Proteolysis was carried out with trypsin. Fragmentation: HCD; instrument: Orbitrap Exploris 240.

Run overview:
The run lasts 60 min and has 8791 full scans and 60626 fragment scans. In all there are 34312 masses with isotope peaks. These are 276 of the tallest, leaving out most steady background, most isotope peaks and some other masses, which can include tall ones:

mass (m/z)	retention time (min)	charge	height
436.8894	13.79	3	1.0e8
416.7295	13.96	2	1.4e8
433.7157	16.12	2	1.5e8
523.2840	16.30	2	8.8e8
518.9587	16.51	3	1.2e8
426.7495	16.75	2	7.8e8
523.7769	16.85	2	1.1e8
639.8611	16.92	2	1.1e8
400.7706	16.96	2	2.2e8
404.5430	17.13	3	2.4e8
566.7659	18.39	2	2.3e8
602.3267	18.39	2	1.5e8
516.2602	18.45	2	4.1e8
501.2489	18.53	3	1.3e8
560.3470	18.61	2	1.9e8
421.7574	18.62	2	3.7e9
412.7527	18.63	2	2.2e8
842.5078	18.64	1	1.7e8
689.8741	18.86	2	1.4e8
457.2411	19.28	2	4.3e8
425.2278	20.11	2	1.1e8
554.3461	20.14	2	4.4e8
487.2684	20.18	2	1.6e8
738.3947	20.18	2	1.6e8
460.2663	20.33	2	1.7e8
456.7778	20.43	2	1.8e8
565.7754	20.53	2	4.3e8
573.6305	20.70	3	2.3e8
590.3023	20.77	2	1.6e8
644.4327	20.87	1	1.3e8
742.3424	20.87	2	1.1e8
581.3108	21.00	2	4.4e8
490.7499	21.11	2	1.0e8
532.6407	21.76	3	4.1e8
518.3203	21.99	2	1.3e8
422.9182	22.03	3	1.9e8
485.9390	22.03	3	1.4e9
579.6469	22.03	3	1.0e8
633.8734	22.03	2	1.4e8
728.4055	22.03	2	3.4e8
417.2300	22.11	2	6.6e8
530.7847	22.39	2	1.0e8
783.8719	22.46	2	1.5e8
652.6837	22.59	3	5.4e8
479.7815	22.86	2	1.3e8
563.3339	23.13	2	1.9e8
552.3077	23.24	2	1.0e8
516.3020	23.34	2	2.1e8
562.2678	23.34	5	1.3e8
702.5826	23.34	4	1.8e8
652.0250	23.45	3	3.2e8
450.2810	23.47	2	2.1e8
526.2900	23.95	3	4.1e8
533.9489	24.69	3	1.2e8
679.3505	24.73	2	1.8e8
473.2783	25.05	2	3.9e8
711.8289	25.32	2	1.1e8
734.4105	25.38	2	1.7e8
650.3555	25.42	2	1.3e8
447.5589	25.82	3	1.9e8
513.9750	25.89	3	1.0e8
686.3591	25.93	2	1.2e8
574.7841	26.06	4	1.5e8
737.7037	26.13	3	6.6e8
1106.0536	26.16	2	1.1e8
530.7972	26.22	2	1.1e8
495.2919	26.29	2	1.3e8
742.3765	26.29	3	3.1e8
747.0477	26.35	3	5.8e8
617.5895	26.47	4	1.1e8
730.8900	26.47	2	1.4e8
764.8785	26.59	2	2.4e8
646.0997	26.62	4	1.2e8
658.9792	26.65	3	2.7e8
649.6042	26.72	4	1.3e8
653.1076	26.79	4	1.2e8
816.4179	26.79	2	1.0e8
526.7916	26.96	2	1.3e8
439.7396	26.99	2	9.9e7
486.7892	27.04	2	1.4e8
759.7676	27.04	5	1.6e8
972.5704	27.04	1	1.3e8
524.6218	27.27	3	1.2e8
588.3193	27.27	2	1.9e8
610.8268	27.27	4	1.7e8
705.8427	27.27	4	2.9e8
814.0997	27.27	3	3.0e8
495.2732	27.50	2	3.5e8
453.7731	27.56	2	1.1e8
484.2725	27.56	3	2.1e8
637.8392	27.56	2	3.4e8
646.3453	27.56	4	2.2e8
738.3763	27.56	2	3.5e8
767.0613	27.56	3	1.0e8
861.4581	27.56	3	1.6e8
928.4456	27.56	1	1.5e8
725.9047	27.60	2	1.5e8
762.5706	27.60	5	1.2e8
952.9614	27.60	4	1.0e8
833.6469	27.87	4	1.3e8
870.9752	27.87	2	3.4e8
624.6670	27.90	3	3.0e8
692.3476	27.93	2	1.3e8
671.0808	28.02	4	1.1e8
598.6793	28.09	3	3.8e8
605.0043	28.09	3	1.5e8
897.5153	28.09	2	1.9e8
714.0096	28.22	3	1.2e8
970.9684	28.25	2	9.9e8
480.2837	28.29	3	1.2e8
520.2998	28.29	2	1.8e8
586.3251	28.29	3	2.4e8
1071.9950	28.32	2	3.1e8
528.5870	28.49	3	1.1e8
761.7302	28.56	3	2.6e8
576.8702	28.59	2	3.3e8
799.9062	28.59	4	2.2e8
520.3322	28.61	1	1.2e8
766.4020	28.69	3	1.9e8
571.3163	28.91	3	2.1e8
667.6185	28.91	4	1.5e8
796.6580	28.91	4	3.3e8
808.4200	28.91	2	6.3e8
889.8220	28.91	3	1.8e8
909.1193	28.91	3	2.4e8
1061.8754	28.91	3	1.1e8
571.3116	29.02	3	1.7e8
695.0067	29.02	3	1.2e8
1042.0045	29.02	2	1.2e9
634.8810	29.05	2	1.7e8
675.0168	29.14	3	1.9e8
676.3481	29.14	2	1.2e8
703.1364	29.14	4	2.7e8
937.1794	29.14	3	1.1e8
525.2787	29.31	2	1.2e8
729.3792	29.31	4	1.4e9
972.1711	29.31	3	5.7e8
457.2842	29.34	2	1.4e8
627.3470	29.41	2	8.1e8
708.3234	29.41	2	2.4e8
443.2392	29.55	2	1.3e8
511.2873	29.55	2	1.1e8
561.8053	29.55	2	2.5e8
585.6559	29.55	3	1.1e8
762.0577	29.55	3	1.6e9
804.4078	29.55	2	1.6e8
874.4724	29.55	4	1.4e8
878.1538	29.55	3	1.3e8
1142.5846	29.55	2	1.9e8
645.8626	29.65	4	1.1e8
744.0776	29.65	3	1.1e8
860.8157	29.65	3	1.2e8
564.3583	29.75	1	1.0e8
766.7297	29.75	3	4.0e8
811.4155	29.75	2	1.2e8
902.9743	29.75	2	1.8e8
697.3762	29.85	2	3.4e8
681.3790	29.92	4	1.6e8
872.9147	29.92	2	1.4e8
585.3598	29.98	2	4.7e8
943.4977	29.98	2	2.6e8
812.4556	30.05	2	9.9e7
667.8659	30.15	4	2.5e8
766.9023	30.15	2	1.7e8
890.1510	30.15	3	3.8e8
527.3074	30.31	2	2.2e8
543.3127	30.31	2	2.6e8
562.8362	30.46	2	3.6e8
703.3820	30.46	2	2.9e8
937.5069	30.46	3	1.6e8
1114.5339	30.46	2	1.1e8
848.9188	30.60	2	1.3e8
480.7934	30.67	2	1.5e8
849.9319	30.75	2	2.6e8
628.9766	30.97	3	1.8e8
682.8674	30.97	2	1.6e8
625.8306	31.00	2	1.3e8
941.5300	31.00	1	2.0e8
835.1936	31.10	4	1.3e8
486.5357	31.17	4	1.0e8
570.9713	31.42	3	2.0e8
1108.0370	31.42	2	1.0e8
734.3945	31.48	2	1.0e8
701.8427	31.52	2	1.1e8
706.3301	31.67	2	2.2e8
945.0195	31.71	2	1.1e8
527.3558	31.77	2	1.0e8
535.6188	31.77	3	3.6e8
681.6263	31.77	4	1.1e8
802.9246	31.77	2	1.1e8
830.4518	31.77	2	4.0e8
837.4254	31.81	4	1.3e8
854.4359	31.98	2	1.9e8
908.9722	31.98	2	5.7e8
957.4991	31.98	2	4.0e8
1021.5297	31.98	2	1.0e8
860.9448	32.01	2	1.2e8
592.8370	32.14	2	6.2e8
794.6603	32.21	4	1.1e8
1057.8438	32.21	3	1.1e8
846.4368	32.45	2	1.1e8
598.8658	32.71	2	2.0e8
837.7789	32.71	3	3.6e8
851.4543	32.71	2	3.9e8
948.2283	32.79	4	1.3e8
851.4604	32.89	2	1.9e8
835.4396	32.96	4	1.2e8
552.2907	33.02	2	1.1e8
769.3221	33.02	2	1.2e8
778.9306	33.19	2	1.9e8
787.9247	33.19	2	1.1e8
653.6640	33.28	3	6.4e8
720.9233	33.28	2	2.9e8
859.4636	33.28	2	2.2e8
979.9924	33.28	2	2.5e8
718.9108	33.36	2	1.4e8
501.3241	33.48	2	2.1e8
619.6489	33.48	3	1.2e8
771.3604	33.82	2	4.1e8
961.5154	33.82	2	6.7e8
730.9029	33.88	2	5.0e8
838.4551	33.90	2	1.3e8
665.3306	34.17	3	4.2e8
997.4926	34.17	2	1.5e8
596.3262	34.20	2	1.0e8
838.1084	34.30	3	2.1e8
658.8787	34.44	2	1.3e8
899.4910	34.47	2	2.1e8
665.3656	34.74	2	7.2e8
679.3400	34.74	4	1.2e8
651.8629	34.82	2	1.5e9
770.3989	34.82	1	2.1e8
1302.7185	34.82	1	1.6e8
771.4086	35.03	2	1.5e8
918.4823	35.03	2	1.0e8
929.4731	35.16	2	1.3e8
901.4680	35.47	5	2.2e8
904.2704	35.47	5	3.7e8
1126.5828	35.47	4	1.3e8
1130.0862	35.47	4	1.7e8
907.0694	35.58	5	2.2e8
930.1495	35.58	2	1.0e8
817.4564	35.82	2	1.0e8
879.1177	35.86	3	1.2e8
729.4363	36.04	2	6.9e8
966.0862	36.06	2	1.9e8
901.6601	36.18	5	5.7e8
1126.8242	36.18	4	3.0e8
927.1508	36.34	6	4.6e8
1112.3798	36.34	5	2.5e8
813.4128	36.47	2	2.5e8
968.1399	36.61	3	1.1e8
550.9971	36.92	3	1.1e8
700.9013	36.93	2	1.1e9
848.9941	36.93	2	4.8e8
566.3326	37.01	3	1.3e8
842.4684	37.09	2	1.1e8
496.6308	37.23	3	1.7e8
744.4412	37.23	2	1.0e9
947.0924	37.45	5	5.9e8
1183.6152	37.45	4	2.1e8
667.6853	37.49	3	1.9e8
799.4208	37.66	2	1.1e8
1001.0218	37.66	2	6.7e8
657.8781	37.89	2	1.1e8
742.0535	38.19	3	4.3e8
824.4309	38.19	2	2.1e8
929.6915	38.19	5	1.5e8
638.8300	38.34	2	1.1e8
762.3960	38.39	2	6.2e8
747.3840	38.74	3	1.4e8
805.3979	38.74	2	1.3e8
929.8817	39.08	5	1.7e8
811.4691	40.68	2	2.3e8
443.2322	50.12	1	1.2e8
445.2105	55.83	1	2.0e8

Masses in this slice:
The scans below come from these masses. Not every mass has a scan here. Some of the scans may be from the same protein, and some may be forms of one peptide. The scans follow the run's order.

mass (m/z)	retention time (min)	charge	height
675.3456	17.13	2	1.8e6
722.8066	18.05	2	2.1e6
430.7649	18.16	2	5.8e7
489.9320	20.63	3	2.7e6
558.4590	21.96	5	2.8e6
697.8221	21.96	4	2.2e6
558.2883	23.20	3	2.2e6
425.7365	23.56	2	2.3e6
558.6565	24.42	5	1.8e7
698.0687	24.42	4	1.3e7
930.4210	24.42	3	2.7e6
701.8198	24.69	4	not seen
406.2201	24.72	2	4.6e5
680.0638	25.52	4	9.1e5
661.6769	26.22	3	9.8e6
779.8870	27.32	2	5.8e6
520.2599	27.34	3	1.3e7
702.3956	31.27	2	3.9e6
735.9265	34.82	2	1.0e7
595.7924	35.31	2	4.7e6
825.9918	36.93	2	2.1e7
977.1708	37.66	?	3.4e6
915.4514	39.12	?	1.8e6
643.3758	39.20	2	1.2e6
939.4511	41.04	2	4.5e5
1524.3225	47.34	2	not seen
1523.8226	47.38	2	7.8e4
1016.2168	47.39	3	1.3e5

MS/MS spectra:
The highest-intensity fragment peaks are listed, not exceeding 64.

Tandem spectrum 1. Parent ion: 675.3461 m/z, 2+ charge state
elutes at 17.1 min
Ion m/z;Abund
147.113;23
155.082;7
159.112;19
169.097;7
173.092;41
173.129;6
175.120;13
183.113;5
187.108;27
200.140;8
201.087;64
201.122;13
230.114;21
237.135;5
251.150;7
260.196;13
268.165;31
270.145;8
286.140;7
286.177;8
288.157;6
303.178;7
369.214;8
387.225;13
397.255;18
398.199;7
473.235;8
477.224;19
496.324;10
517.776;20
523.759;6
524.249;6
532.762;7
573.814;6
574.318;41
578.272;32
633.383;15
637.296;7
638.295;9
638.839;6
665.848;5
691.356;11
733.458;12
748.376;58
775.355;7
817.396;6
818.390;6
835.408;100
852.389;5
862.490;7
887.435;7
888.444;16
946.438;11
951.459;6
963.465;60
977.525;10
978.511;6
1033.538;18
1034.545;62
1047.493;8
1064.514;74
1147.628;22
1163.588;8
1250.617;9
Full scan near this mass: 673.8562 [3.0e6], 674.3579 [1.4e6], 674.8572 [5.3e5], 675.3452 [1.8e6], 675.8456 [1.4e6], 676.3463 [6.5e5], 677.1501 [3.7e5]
Interpreted peaks: 159.112 (a2), 169.097 (b2-18), 173.129 (internal-VT-28), 175.120 (y1), 183.113 (internal-VT-18), 187.108 (b2), 201.122 (internal-VT), 230.114 (internal-TQ), 268.165 (b3-18), 270.145 (internal-SVT-18), 286.177 (b3), 288.157 (internal-SVT), 303.178 (y2), 369.214 (b4-18), 387.225 (b4), 473.235 (y8-18^2), 477.224 (y3), 523.759 (y9-18^2), 524.249 (y9-17^2), 532.762 (y9^2), 578.272 (y4), 691.356 (y5), 748.376 (y6), 817.396 (y7-18), 818.390 (y7-17), 835.408 (y7), 946.438 (y8-17), 963.465 (y8), 1047.493 (y9-17), 1064.514 (y9), 1163.588 (y10), 1250.617 (y11)
Sequences that fit:
  VSVTQSGLTC[Propionamide]QR (99%)
Probably co-isolated: AEIGDEVHVHLK, 2+, precursor 673.86. Ions: 147.113 (y1), 201.087 (b2), 260.196 (y2), 397.255 (y3), 496.324 (y4), 633.383 (y5), 1033.538 (y9)

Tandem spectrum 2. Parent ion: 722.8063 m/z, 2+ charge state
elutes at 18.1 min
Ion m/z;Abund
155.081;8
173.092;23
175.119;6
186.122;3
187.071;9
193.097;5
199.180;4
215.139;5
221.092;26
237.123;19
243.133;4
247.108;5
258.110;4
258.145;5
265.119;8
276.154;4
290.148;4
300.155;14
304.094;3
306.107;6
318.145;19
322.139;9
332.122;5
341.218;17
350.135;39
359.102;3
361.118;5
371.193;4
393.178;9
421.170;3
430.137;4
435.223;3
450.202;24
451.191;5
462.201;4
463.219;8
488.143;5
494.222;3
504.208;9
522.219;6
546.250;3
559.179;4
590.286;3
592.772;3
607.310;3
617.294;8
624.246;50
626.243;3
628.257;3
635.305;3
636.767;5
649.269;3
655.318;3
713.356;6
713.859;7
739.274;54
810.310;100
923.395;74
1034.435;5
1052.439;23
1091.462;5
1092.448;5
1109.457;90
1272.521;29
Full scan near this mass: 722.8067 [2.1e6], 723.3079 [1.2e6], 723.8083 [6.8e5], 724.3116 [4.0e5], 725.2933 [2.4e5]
Interpreted peaks: 155.081 (b2-18), 173.092 (b2), 187.071 (internal-GE), 193.097 (internal-YG-28), 215.139 (internal-EL-28), 221.092 (internal-YG), 237.123 (internal-TY-28), 243.133 (internal-EL), 247.108 (internal-TY-18), 258.145 (y2-18), 265.119 (internal-TY), 276.154 (y2), 300.155 (internal-GEL), 304.094 (internal-C[Propionamide]E), 318.145 (b3-18), 322.139 (internal-TYG), 332.122 (internal-YGE-18), 350.135 (internal-YGE), 361.118 (internal-ADC[Propionamide]), 371.193 (internal-GELA), 393.178 (b4), 450.202 (y3), 462.201 (y7^2), 463.219 (internal-YGEL), 494.222 (a5), 504.208 (b5-18), 522.219 (b5), 607.310 (a6), 617.294 (b6-18), 624.246 (y4), 628.257 (y10-17^2), 635.305 (b6), 636.767 (y10^2), 739.274 (y5), 810.310 (y6), 923.395 (y7), 1034.435 (y8-18), 1052.439 (y8), 1109.457 (y9), 1272.521 (y10)
Sequences that fit:
  ATYGELADC[Propionamide]C[Propionamide]EK (99%)

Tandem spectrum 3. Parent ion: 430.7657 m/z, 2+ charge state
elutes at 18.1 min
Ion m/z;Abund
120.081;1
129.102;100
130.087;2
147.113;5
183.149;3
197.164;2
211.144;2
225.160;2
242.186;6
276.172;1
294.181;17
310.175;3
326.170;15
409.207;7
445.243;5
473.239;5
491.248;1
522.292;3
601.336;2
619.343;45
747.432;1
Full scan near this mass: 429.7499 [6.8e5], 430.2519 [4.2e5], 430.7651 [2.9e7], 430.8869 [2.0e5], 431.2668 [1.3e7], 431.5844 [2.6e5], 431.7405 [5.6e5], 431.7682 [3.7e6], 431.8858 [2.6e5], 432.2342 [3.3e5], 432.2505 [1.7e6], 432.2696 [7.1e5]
Interpreted peaks: 120.081 (immonium F), 129.102 (y1-18), 130.087 (y1-17), 147.113 (y1), 183.149 (internal-PL-28), 211.144 (internal-PL), 225.160 (b2-17), 242.186 (b2), 276.172 (y2-18), 294.181 (y2), 310.175 (y5^2), 326.170 (internal-PLD), 409.207 (y3), 473.239 (internal-PLDF), 522.292 (y4), 601.336 (y5-18), 619.343 (y5), 747.432 (y6)
Sequences that fit:
  LKPLDFK (99%)

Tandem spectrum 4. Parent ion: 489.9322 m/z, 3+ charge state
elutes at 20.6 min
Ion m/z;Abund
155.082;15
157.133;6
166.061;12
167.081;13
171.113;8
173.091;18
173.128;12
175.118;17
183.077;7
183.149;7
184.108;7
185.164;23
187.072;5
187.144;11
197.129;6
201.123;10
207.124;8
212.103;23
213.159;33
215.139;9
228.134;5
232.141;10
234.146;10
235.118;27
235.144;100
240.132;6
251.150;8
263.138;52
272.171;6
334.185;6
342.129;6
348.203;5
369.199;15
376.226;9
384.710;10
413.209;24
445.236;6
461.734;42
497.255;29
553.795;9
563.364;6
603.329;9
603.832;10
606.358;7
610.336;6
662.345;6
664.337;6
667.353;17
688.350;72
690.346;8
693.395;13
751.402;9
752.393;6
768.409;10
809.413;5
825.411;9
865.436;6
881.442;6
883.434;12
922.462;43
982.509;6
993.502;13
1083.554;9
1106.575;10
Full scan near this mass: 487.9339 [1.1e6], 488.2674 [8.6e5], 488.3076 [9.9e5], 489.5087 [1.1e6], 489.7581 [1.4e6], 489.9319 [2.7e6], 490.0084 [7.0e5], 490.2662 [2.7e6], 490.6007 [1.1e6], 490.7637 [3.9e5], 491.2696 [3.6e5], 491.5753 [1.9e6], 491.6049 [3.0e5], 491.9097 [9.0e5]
Interpreted peaks: 173.128 (internal-LS-28), 185.164 (internal-VL-28), 201.123 (internal-LS), 207.124 (internal-PH-28), 213.159 (internal-VL), 234.146 (y2), 235.118 (internal-PH), 235.144 (a2), 263.138 (b2), 342.129 (internal-PDE), 413.209 (y7^2), 461.734 (y8^2), 497.255 (y9^2), 553.795 (y10^2), 603.329 (y11^2), 603.832 (y11^2 13C), 688.350 (y6), 825.411 (y7), 922.462 (y8), 993.502 (y9), 1106.575 (y10)
Sequences that fit:
  VYVLAPHPDELSK (99%)

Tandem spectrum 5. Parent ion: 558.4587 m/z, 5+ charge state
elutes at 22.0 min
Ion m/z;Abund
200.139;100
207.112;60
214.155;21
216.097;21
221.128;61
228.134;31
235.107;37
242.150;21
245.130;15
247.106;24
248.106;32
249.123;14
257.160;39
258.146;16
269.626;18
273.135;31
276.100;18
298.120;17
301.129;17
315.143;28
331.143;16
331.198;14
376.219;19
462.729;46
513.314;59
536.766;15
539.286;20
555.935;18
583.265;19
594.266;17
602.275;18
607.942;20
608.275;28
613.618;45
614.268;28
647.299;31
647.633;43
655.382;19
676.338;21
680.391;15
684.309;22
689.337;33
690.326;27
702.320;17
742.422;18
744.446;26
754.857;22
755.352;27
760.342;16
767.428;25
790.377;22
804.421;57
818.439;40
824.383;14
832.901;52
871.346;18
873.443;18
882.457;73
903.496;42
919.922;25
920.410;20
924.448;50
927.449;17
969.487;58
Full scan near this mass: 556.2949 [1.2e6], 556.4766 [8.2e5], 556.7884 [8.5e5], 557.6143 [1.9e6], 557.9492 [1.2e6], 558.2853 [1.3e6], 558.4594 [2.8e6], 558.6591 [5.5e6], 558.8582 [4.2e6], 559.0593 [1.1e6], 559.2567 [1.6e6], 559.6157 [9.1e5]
Interpreted peaks: 257.160 (y2-18), 258.146 (y2-17), 298.120 (b2-17), 315.143 (b2), 331.143 (internal-C[Propionamide]GV), 376.219 (y3), 539.286 (y4), 583.265 (b5-18), 613.618 (y15^3), 647.299 (y16^3), 647.633 (y16^3 13C), 676.338 (y5), 684.309 (b6-18), 689.337 (y11^2), 702.320 (b6), 754.857 (y12^2), 755.352 (y12^2 13C), 790.377 (y6), 824.383 (y14-17^2), 832.901 (y14^2), 919.922 (y15^2), 927.449 (y7)
Sequences that fit:
  WQQGTTFTC[Propionamide]GVMHEALHNHYTQK (99%)

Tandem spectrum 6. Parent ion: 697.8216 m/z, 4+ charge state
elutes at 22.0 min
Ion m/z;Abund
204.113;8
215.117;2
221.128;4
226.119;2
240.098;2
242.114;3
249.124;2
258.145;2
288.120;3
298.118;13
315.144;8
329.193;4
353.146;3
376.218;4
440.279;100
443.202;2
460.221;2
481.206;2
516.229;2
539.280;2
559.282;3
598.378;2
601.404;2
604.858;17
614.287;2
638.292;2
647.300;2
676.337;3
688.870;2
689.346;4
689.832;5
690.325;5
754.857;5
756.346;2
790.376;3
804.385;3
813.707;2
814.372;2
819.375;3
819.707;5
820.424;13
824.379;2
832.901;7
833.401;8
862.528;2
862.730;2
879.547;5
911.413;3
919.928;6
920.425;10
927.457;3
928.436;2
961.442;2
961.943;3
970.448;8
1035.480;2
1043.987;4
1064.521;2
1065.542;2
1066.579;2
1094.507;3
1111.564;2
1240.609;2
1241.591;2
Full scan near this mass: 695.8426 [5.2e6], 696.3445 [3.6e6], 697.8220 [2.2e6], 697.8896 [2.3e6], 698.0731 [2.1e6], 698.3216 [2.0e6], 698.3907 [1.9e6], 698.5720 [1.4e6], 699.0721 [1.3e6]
Same neutral mass as scan 5, in a different charge state and at about the same time. Recurring here: that scan's y5, y6, y7, y11^2, y12^2, y14^2, y15^2 and y16^3.
Interpreted peaks: 226.119 (y5^3), 258.145 (y2-17), 298.118 (b2-17), 315.144 (b2), 376.218 (y3), 443.202 (b3), 539.280 (y4), 647.300 (y16^3), 676.337 (y5), 689.346 (y11^2), 754.857 (y12^2), 790.376 (y6), 804.385 (y13^2), 824.379 (y14-17^2), 832.901 (y14^2), 833.401 (y14^2 13C), 911.413 (y15-17^2), 919.928 (y15^2), 920.425 (y15^2 13C), 927.457 (y7), 961.442 (y16-18^2), 961.943 (y16-17^2), 970.448 (y16^2), 1035.480 (y17-17^2), 1043.987 (y17^2), 1094.507 (y18^2), 1111.564 (y9), 1240.609 (y10)
Sequences that fit:
  WQQGTTFTC[Propionamide]GVMHEALHNHYTQK (99%)
Probably co-isolated: ADTLDPALLRPGR, 2+, precursor 697.89. Ions: 288.120 (b3), 329.193 (y3), 516.229 (b5), 598.378 (y5), 879.547 (y8)

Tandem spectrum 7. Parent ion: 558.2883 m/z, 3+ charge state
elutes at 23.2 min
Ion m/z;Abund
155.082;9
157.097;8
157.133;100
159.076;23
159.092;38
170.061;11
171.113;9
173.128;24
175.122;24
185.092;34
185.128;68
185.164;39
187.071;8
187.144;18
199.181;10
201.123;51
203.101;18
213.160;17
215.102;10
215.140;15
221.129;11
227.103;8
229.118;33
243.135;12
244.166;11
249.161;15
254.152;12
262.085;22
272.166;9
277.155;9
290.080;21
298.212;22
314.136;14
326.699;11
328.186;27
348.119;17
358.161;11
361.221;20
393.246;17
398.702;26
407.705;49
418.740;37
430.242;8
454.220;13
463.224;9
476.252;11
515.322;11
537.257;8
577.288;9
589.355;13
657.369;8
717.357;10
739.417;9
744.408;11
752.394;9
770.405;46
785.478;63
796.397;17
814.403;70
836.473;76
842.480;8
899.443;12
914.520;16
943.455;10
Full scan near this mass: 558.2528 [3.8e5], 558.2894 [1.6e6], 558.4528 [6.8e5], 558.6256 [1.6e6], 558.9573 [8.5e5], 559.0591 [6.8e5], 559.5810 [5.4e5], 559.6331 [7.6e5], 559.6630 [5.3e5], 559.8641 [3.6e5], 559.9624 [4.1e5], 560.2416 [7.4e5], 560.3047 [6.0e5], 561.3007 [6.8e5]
Interpreted peaks: 175.122 (y1), 262.085 (a2), 290.080 (b2), 326.699 (y6^2), 418.740 (y8^2), 515.322 (y5), 739.417 (y7), 770.405 (y14-18^2), 836.473 (y8)
Sequences that fit:
  DC[Propionamide]YLASIPSHAVVAR (90%)

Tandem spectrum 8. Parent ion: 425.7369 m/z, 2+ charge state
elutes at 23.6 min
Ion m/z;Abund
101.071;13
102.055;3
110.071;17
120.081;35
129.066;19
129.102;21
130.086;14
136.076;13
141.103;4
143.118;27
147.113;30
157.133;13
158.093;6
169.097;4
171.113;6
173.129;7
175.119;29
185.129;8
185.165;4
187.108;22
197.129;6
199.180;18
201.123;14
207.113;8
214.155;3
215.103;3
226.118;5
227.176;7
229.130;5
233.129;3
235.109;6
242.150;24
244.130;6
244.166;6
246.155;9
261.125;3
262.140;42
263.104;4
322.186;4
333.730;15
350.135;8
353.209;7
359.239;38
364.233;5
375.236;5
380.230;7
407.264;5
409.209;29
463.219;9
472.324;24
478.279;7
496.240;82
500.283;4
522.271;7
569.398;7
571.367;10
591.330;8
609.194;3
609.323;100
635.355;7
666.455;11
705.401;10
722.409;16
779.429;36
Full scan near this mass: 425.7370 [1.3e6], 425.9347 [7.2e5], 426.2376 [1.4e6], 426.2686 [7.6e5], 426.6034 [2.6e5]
Interpreted peaks: 101.071 (a2), 120.081 (immonium F), 129.066 (b2), 129.102 (y1-18), 130.086 (y1-17), 143.118 (internal-GI-28), 147.113 (y1), 171.113 (internal-GI), 173.129 (internal-LS-28), 199.180 (internal-IL-28), 201.123 (internal-LS), 207.113 (internal-SF-28), 214.155 (a3), 227.176 (internal-IL), 235.109 (internal-SF), 242.150 (b3), 244.130 (y2-18), 262.140 (y2), 263.104 (internal-FD), 350.135 (internal-SFD), 409.209 (y3), 463.219 (internal-LSFD), 496.240 (y4), 609.323 (y5), 722.409 (y6), 779.429 (y7)
Sequences that fit:
  AGILSFDK (99%)

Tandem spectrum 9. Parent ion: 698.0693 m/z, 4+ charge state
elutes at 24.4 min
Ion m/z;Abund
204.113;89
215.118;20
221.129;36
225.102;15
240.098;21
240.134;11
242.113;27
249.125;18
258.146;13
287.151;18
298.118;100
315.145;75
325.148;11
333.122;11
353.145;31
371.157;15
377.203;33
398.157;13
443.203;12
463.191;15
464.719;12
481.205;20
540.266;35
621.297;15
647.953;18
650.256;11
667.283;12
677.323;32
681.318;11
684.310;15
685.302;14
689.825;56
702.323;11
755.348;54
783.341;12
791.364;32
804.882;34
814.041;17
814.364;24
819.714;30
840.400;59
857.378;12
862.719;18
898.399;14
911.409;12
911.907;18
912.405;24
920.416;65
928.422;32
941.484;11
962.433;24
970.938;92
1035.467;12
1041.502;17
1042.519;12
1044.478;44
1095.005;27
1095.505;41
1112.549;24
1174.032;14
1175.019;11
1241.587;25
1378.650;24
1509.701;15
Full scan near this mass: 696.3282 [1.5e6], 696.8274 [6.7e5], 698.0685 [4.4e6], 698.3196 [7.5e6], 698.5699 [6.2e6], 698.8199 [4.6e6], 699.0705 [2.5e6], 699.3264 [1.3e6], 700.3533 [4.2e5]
Compared with scan 6, the neutral mass is about 0.99 Da heavier. Recurring here: that scan's b2 and b3. Shifted by that mass: that scan's y3 to 377.203, y4 to 540.266, y5 to 677.323, y6 to 791.364, y9 to 1112.549.
Interpreted peaks: 221.129 (internal-TF-28), 249.125 (internal-TF), 258.146 (y2-18), 287.151 (a2), 298.118 (b2-17), 315.145 (b2), 333.122 (internal-TC[Propionamide]G), 377.203 (y3), 443.203 (b3), 464.719 (y7^2), 540.266 (y4), 621.297 (y10^2), 677.323 (y5), 681.318 (y11-17^2), 684.310 (b6-18), 689.825 (y11^2), 702.323 (b6), 755.348 (y12^2), 791.364 (y6), 804.882 (y13^2), 911.409 (y7-17), 911.907 (y15-17^2), 912.405 (y15-17^2 13C), 920.416 (y15^2), 928.422 (y7), 962.433 (y16-17^2), 970.938 (y16^2), 1035.467 (y17-18^2), 1041.502 (y8), 1044.478 (y17^2), 1095.005 (y18^2), 1095.505 (y18^2 13C), 1112.549 (y9), 1174.032 (y20^2), 1241.587 (y10), 1378.650 (y11), 1509.701 (y12)
Sequences that fit:
  WQQGTTFTC[Propionamide]GVMHEALHNHYTQ[Deamidated]K (95%)

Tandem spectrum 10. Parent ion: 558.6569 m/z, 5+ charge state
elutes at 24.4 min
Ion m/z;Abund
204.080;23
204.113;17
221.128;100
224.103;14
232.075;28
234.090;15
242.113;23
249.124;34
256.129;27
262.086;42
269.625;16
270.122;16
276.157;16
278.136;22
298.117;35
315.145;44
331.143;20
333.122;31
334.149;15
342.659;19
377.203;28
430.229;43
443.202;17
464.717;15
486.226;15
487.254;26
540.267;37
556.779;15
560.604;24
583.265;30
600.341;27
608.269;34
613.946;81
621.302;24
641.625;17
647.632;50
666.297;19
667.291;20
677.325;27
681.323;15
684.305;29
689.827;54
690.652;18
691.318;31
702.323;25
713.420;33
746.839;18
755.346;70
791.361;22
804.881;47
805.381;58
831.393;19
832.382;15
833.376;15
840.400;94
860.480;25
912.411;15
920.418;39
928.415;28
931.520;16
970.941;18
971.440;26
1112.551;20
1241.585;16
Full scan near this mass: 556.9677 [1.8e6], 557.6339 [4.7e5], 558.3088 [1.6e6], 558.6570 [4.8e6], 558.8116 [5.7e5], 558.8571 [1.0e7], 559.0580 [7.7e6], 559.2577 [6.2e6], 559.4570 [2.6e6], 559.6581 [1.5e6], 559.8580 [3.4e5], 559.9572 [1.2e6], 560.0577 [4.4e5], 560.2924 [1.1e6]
The same neutral mass as scan 9, in a different charge state and at about the same time. Recurring here: that scan's y9, y10, y10^2, y11^2, y12^2, y13^2, y15^2 and y16^2.
Interpreted peaks: 204.080 (internal-C[Propionamide]G-28), 221.128 (internal-TF-28), 232.075 (internal-C[Propionamide]G), 249.124 (internal-TF), 276.157 (y2), 298.117 (b2-17), 315.145 (b2), 331.143 (internal-C[Propionamide]GV), 333.122 (internal-TC[Propionamide]G), 377.203 (y3), 443.202 (b3), 464.717 (y7^2), 540.267 (y4), 556.779 (y9^2), 583.265 (b5-18), 613.946 (y15^3), 621.302 (y10^2), 647.632 (y16^3), 677.325 (y5), 681.323 (y11-17^2), 684.305 (b6-18), 689.827 (y11^2), 702.323 (b6), 746.839 (y12-17^2), 755.346 (y12^2), 791.361 (y6), 804.881 (y13^2), 805.381 (y13^2 13C), 920.418 (y15^2), 928.415 (y7), 970.941 (y16^2), 971.440 (y16^2 13C), 1112.551 (y9), 1241.585 (y10)
Sequences that fit:
  WQQGTTFTC[Propionamide]GVMHEALHNHYTQ[Deamidated]K (98%)

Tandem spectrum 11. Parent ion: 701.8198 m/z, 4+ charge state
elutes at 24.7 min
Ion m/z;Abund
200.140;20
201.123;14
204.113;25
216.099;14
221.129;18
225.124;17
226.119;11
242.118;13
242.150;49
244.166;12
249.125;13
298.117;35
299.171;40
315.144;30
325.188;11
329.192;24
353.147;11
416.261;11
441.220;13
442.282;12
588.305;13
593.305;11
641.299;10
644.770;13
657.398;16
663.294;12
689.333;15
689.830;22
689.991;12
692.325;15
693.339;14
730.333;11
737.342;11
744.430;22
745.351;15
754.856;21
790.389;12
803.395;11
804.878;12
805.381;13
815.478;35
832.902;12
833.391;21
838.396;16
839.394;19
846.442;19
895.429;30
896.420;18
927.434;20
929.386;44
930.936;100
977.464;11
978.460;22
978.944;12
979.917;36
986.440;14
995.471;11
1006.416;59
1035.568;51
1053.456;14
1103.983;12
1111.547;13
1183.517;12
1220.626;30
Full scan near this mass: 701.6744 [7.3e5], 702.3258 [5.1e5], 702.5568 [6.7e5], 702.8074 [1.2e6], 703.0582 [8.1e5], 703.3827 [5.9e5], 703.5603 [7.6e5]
Against scan 6, the neutral mass is about 15.99 Da heavier. The peaks in common include scan 6's b2, y5^3, y6, y9 and y11^2. Moved by the same mass, divided by the ion's charge: that scan's y16^2 to 978.460.
Interpreted peaks: 226.119 (y5^3), 298.117 (b2-17), 315.144 (b2), 689.333 (y11^2), 689.830 (y11^2 13C), 790.389 (y6), 803.395 (y13-18^2), 927.434 (y7), 978.460 (y16^2), 1111.547 (y9)
Sequences that fit:
  WQQGTTFTC[Propionamide]GVM[Oxidation]HEALHNHYTQK (90%)

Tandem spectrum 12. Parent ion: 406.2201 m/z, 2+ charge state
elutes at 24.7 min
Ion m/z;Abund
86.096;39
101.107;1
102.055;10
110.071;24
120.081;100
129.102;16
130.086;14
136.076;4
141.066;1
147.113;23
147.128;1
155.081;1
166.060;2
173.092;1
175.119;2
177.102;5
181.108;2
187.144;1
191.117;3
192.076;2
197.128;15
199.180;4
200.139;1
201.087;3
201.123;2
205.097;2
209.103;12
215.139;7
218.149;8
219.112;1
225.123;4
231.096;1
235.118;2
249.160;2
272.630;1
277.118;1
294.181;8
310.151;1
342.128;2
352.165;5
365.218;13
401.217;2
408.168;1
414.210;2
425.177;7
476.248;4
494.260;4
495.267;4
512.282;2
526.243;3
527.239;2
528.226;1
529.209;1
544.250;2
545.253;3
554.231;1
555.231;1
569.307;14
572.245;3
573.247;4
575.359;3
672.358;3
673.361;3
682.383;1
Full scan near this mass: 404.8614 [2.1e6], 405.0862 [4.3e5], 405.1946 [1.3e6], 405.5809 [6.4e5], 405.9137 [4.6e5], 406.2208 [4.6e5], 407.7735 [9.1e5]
Interpreted peaks: 86.096 (immonium L/I), 101.107 (immonium K), 102.055 (a1), 120.081 (immonium F), 129.102 (y1-18), 130.086 (y1-17), 147.113 (y1), 177.102 (internal-GF-28), 191.117 (internal-FA-28), 200.139 (y2-18), 201.123 (y2-17), 205.097 (internal-GF), 215.139 (a2), 218.149 (y2), 219.112 (internal-FA), 225.123 (b2-18), 352.165 (internal-GFF), 365.218 (y3), 512.282 (y4), 569.307 (y5), 682.383 (y6)
Sequences that fit:
  ELGFFAK (99%)
Probably co-isolated: AHTDFFEAFK, 3+, precursor 404.86. Ions: 209.103 (b2), 294.181 (y2), 310.151 (b3), 425.177 (b4), 494.260 (y4), 572.245 (b5)

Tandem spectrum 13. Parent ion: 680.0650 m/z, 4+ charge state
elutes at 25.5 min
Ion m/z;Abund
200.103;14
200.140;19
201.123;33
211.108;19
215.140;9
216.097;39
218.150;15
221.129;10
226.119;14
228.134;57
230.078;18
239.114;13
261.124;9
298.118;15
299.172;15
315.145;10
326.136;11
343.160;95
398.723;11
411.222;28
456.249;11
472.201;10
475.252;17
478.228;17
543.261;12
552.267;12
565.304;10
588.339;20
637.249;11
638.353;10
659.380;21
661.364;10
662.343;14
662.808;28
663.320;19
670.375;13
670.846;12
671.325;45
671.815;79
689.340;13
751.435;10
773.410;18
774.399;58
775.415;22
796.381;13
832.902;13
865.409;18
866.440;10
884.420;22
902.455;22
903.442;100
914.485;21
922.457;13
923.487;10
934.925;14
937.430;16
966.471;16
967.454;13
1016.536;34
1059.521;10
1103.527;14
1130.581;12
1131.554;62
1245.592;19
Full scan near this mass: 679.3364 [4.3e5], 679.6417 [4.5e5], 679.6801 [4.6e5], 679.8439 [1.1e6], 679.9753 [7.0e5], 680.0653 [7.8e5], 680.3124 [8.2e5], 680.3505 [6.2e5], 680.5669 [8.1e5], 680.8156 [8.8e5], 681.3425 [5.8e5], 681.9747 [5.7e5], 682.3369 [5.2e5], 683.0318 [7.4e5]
Compared with scan 5, this peptide measures about 71.03 Da lighter. Recurring here: that scan's b2, y11^2 and y14^2. Moved by the same mass, divided by the ion's charge: that scan's y15^2 to 884.420.
Interpreted peaks: 226.119 (y5^3), 298.118 (b2-17), 315.145 (b2), 689.340 (y11^2), 832.902 (y14^2), 884.420 (y15^2), 934.925 (y16^2)
Sequences that fit:
  WQQGTTFTCGVMHEALHNHYTQK (85%)

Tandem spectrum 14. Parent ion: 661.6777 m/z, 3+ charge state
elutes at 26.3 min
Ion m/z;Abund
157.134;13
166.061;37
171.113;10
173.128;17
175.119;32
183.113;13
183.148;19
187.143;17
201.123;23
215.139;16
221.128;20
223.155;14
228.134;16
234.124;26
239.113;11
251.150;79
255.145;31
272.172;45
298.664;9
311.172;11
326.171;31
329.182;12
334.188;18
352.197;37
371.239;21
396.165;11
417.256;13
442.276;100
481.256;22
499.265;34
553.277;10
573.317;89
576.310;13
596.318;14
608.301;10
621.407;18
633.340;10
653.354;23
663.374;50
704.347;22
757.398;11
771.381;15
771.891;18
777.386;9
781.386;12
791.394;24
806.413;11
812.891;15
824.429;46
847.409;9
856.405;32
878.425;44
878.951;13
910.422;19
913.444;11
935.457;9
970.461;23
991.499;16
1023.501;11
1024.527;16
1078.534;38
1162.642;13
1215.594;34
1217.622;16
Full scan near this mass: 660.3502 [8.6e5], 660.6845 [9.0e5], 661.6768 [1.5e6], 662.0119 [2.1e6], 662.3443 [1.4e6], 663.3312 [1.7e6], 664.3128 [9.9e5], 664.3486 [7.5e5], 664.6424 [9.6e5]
Interpreted peaks: 175.119 (y1), 228.134 (b2), 311.172 (b3-18), 329.182 (b3), 553.277 (y4), 576.310 (y9^2), 771.381 (y12^2), 781.386 (y6), 910.422 (y7), 935.457 (y15^2), 1023.501 (y8)
Sequences that fit:
  LNTLFQDKLEEVNTYR (90%)

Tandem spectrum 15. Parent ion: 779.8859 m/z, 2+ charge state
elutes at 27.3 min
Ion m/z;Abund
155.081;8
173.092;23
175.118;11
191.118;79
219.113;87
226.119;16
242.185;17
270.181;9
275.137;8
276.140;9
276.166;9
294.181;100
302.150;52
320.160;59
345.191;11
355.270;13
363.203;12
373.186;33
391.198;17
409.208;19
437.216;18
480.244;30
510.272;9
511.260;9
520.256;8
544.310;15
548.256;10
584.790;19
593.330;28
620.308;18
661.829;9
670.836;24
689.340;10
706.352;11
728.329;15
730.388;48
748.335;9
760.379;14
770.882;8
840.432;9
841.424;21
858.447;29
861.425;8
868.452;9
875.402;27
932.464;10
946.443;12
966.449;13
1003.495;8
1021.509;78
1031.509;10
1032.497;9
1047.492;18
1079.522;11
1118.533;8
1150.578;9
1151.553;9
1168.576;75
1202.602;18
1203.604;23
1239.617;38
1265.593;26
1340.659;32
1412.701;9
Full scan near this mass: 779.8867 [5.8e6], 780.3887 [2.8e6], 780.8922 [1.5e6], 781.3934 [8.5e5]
Interpreted peaks: 155.081 (internal-AT-18), 173.092 (internal-AT), 191.118 (a2), 219.113 (b2), 294.181 (y2), 302.150 (b3-18), 320.160 (b3), 363.203 (a4), 373.186 (b4-18), 391.198 (b4), 409.208 (y3), 437.216 (internal-HLAD), 480.244 (y4), 511.260 (y8^2), 520.256 (b5-18), 584.790 (y9^2), 593.330 (y5), 620.308 (y10^2), 661.829 (y11-18^2), 670.836 (y11^2), 706.352 (y12^2), 730.388 (y6), 770.882 (precursor-18^2), 840.432 (y7-18), 841.424 (y7-17), 858.447 (y7), 966.449 (b8), 1003.495 (y8-18), 1021.509 (y8), 1079.522 (b9), 1150.578 (b10), 1151.553 (y9-17), 1168.576 (y9), 1239.617 (y10), 1265.593 (b11), 1340.659 (y11)
Sequences that fit:
  FATAFYQHLADFK (99%)

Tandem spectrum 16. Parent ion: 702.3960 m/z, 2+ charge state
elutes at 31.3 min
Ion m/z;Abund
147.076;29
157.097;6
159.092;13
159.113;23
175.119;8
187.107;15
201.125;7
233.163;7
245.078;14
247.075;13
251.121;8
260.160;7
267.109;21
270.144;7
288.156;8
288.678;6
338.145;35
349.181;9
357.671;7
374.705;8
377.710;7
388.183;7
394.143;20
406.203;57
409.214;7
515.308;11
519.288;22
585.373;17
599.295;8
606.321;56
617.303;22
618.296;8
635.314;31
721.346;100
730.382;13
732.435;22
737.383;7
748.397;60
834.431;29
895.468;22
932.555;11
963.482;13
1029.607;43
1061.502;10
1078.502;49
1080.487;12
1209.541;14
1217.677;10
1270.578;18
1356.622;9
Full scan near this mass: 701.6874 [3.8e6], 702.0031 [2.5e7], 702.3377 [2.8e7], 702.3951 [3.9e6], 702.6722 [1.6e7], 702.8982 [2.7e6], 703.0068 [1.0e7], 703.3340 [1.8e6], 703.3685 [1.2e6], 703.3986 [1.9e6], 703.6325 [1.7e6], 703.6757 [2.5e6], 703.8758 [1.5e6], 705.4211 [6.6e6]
Interpreted peaks: 159.113 (a2), 175.119 (y1), 187.107 (b2), 260.160 (a3), 270.144 (b3-18), 288.156 (b3), 515.308 (y9^2), 585.373 (y5), 732.435 (y6), 932.555 (y8), 1029.607 (y9), 1217.677 (y11)
Sequences that fit:
  SVTSPSIFPLSLR (99%)

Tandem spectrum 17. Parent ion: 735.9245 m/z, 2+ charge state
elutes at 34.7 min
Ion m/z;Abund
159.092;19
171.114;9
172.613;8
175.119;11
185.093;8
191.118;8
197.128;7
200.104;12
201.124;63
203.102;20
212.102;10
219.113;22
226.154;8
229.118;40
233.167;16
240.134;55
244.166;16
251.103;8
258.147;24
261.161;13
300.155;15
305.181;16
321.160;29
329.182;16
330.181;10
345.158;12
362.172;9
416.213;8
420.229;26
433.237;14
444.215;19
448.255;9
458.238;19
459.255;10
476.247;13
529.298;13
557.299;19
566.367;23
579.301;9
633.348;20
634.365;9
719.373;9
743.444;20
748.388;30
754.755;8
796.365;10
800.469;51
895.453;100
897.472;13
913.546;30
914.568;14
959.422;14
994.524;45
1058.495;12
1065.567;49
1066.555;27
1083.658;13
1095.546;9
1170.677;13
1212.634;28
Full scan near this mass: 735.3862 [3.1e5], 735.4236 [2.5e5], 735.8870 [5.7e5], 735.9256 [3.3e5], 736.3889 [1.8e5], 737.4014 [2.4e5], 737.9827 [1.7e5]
Interpreted peaks: 201.124 (a2), 229.118 (b2), 240.134 (internal-SGL-18), 258.147 (internal-SGL), 300.155 (b3), 321.160 (y2), 329.182 (internal-IASG), 416.213 (a5), 420.229 (y3), 444.215 (b5), 529.298 (a6), 557.299 (b6), 743.444 (y6), 800.469 (y7), 913.546 (y8), 1083.658 (y10), 1170.677 (y11)
Sequences that fit:
  DIASGLIGPLIVC[Propionamide]K as its M+1 isotope (99%)

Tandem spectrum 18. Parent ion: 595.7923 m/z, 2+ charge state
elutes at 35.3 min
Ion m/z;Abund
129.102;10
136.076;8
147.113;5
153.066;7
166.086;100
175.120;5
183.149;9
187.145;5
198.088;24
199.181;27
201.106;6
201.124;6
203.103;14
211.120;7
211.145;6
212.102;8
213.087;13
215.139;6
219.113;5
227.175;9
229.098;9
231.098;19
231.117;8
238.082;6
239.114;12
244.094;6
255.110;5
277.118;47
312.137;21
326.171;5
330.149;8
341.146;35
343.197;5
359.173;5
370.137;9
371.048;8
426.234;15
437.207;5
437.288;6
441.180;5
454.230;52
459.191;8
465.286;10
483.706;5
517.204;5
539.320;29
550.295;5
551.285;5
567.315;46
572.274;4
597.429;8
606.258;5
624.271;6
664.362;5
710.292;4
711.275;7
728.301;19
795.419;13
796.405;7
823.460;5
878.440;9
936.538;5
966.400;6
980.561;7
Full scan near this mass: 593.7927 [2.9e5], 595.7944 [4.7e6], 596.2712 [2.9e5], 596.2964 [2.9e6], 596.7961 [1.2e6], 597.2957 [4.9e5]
Interpreted peaks: 166.086 (y1), 183.149 (a2), 211.145 (b2), 277.118 (y2-18), 312.137 (internal-PMT-18), 326.171 (b3), 330.149 (internal-PMT), 341.146 (internal-PDQ), 426.234 (a4), 437.207 (b4-17), 454.230 (b4), 459.191 (internal-PMTE), 539.320 (a5), 551.285 (internal-PDQLP), 567.315 (b5), 606.258 (y5-18), 624.271 (y5), 664.362 (b6), 878.440 (b8-18)
Sequences that fit:
  LPDQLPMTEF (99%)

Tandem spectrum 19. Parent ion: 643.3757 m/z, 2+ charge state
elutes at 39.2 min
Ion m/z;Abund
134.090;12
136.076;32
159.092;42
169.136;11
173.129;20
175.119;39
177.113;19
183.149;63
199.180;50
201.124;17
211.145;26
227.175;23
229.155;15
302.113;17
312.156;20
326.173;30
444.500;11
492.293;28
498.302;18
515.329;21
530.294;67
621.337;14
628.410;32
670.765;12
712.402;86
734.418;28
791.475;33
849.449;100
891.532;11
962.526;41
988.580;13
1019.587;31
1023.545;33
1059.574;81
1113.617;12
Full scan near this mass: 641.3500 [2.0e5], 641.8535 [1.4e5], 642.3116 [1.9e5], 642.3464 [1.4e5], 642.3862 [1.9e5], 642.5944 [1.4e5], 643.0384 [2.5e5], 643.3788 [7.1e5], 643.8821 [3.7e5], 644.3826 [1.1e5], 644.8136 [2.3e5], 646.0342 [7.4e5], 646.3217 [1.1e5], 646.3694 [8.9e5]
Interpreted peaks: 175.119 (y1), 183.149 (internal-LP-28), 199.180 (a2), 211.145 (internal-LP), 227.175 (b2), 326.173 (internal-PLD), 492.293 (y4), 530.294 (y9^2), 621.337 (y5), 734.418 (y6), 849.449 (y7), 962.526 (y8), 1059.574 (y9)
Sequences that fit:
  ILPLDLEGLFR (99%)

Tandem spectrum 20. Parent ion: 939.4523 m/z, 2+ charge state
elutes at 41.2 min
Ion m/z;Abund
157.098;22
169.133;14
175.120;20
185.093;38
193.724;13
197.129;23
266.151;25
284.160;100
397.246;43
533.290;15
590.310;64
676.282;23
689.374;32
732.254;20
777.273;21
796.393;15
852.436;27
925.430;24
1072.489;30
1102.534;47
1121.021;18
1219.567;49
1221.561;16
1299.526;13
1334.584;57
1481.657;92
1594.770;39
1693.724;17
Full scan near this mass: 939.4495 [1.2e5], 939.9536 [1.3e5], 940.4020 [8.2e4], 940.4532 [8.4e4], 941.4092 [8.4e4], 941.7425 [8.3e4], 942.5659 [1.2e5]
Interpreted peaks: 157.098 (a2), 169.133 (internal-PV-28), 175.120 (y1), 185.093 (b2), 197.129 (internal-PV), 266.151 (b3-18), 284.160 (b3), 397.246 (b4), 796.393 (y6), 925.430 (y7), 1072.489 (y8), 1219.567 (y9), 1334.584 (y10), 1481.657 (y11), 1594.770 (y12)
Sequences that fit:
  SPVLFDFFEDTELYR (99%)

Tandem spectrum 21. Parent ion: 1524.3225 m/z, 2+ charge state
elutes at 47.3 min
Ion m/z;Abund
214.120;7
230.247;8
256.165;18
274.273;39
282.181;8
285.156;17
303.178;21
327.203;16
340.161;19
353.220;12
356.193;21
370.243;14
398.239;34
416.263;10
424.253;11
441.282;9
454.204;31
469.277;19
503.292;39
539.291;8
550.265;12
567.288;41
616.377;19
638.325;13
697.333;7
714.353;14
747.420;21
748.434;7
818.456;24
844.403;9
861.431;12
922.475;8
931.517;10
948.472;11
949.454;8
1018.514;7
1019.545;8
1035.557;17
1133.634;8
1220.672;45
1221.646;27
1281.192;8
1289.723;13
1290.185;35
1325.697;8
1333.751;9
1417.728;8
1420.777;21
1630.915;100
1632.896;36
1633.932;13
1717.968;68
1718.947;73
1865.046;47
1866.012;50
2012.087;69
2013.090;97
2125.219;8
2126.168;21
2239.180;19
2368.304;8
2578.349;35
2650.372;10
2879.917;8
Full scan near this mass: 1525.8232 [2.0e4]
Interpreted peaks: 214.120 (internal-AAA), 256.165 (b3), 285.156 (internal-AAAA), 303.178 (y3), 327.203 (b4), 340.161 (internal-PNQ), 356.193 (internal-QNI), 370.243 (a5), 398.239 (b5), 416.263 (y4), 441.282 (a6), 454.204 (internal-PNQN), 469.277 (b6), 503.292 (y5), 567.288 (internal-PNQNI), 616.377 (y6), 714.353 (internal-PNQNIF), 747.420 (y7), 818.456 (y8), 922.475 (b10), 1035.557 (b11), 1133.634 (y11), 1220.672 (y12), 1281.192 (y24-17^2), 1333.751 (y13), 1420.777 (y14), 1630.915 (y16), 1717.968 (y17), 2012.087 (y19), 2013.090 (y19 13C), 2578.349 (y24)
Sequences that fit:
  ALAAAAPNQNIFFSPLSISTTLAMISLGAR as its M+1 isotope (99%)

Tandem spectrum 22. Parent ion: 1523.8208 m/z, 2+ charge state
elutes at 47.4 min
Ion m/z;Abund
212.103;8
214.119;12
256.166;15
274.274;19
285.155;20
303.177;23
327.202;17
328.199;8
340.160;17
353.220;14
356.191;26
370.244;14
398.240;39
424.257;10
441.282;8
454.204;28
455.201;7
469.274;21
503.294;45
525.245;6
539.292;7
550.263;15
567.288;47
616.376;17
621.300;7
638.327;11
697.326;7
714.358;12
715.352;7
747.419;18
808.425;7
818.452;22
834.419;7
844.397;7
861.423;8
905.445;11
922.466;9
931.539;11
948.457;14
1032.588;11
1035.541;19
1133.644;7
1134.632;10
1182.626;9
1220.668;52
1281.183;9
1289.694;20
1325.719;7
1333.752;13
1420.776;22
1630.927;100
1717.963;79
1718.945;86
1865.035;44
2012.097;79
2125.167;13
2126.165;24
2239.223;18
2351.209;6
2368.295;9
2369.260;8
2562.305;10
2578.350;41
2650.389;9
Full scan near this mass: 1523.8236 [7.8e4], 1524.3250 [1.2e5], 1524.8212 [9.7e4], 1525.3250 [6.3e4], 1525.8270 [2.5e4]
Interpreted peaks: 212.103 (internal-PN), 214.119 (internal-AAA), 256.166 (b3), 285.155 (internal-AAAA), 303.177 (y3), 327.202 (b4), 340.160 (internal-PNQ), 356.191 (internal-QNI), 370.244 (a5), 398.240 (b5), 441.282 (a6), 454.204 (internal-PNQN), 469.274 (b6), 503.294 (y5), 567.288 (internal-PNQNI), 616.376 (y6), 714.358 (internal-PNQNIF), 747.419 (y7), 808.425 (b9), 818.452 (y8), 905.445 (b10-17), 922.466 (b10), 931.539 (y9), 1032.588 (y10), 1035.541 (b11), 1133.644 (y11), 1182.626 (b12), 1220.668 (y12), 1281.183 (y24-17^2), 1289.694 (y24^2), 1333.752 (y13), 1420.776 (y14), 1630.927 (y16), 1717.963 (y17), 1865.035 (y18), 2012.097 (y19), 2125.167 (y20), 2126.165 (y20 13C), 2239.223 (y21), 2578.350 (y24)
Sequences that fit:
  ALAAAAPNQNIFFSPLSISTTLAMISLGAR (99%)

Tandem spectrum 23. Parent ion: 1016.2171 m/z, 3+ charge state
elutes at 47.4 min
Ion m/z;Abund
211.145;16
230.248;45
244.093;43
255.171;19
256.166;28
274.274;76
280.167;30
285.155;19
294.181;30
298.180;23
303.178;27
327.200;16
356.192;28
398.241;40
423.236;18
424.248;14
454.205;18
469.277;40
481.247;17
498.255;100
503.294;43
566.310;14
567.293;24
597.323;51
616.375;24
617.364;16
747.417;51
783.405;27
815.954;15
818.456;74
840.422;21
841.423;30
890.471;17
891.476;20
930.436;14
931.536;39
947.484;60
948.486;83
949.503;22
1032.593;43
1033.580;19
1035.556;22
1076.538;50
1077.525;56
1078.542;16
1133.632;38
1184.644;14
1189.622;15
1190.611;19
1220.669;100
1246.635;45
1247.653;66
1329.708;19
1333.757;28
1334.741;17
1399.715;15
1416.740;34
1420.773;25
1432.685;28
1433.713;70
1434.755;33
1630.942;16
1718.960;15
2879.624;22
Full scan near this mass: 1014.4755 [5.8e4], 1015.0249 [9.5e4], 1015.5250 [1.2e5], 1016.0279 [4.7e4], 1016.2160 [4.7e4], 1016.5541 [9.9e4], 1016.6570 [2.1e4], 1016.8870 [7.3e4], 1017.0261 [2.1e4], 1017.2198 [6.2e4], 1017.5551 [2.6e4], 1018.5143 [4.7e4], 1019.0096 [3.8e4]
Same neutral mass as scan 22, at another charge and at about the same time. Shared peaks include scan 22's y8, y9, y10, y11, y12, y13, y14 and y16.
Interpreted peaks: 256.166 (b3), 285.155 (internal-AAAA), 303.178 (y3), 327.200 (b4), 356.192 (internal-QNI), 398.241 (b5), 454.205 (internal-PNQN), 469.277 (b6), 503.294 (y5), 567.293 (internal-PNQNI), 616.375 (y6), 747.417 (y7), 815.954 (y16^2), 818.456 (y8), 931.536 (y9), 1032.593 (y10), 1035.556 (b11), 1133.632 (y11), 1220.669 (y12), 1329.708 (b13), 1333.757 (y13), 1399.715 (b14-17), 1416.740 (b14), 1420.773 (y14), 1630.942 (y16)
Sequences that fit:
  ALAAAAPNQNIFFSPLSISTTLAMISLGAR (99%)

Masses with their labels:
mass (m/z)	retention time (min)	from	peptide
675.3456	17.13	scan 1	VSVTQSGLTC[Propionamide]QR
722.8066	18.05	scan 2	ATYGELADC[Propionamide]C[Propionamide]EK
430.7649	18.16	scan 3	LKPLDFK
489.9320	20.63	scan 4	VYVLAPHPDELSK
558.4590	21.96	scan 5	WQQGTTFTC[Propionamide]GVMHEALHNHYTQK
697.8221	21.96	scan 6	WQQGTTFTC[Propionamide]GVMHEALHNHYTQK
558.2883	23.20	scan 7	DC[Propionamide]YLASIPSHAVVAR
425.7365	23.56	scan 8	AGILSFDK
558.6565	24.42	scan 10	WQQGTTFTC[Propionamide]GVMHEALHNHYTQ[Deamidated]K
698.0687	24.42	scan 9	WQQGTTFTC[Propionamide]GVMHEALHNHYTQ[Deamidated]K
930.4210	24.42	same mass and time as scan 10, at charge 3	WQQGTTFTC[Propionamide]GVMHEALHNHYTQ[Deamidated]K
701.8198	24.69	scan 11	WQQGTTFTC[Propionamide]GVM[Oxidation]HEALHNHYTQK
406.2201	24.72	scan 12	ELGFFAK
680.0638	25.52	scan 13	WQQGTTFTCGVMHEALHNHYTQK
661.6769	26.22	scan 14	LNTLFQDKLEEVNTYR
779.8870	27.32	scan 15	FATAFYQHLADFK
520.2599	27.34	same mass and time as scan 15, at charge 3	FATAFYQHLADFK
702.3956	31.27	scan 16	SVTSPSIFPLSLR
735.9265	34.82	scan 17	DIASGLIGPLIVC[Propionamide]K as its M+1 isotope
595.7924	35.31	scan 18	LPDQLPMTEF
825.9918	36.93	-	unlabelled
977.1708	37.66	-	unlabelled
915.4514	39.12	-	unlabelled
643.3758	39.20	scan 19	ILPLDLEGLFR
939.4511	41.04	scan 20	SPVLFDFFEDTELYR
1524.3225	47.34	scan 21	ALAAAAPNQNIFFSPLSISTTLAMISLGAR as its M+1 isotope
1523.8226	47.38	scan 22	ALAAAAPNQNIFFSPLSISTTLAMISLGAR
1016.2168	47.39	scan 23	ALAAAAPNQNIFFSPLSISTTLAMISLGAR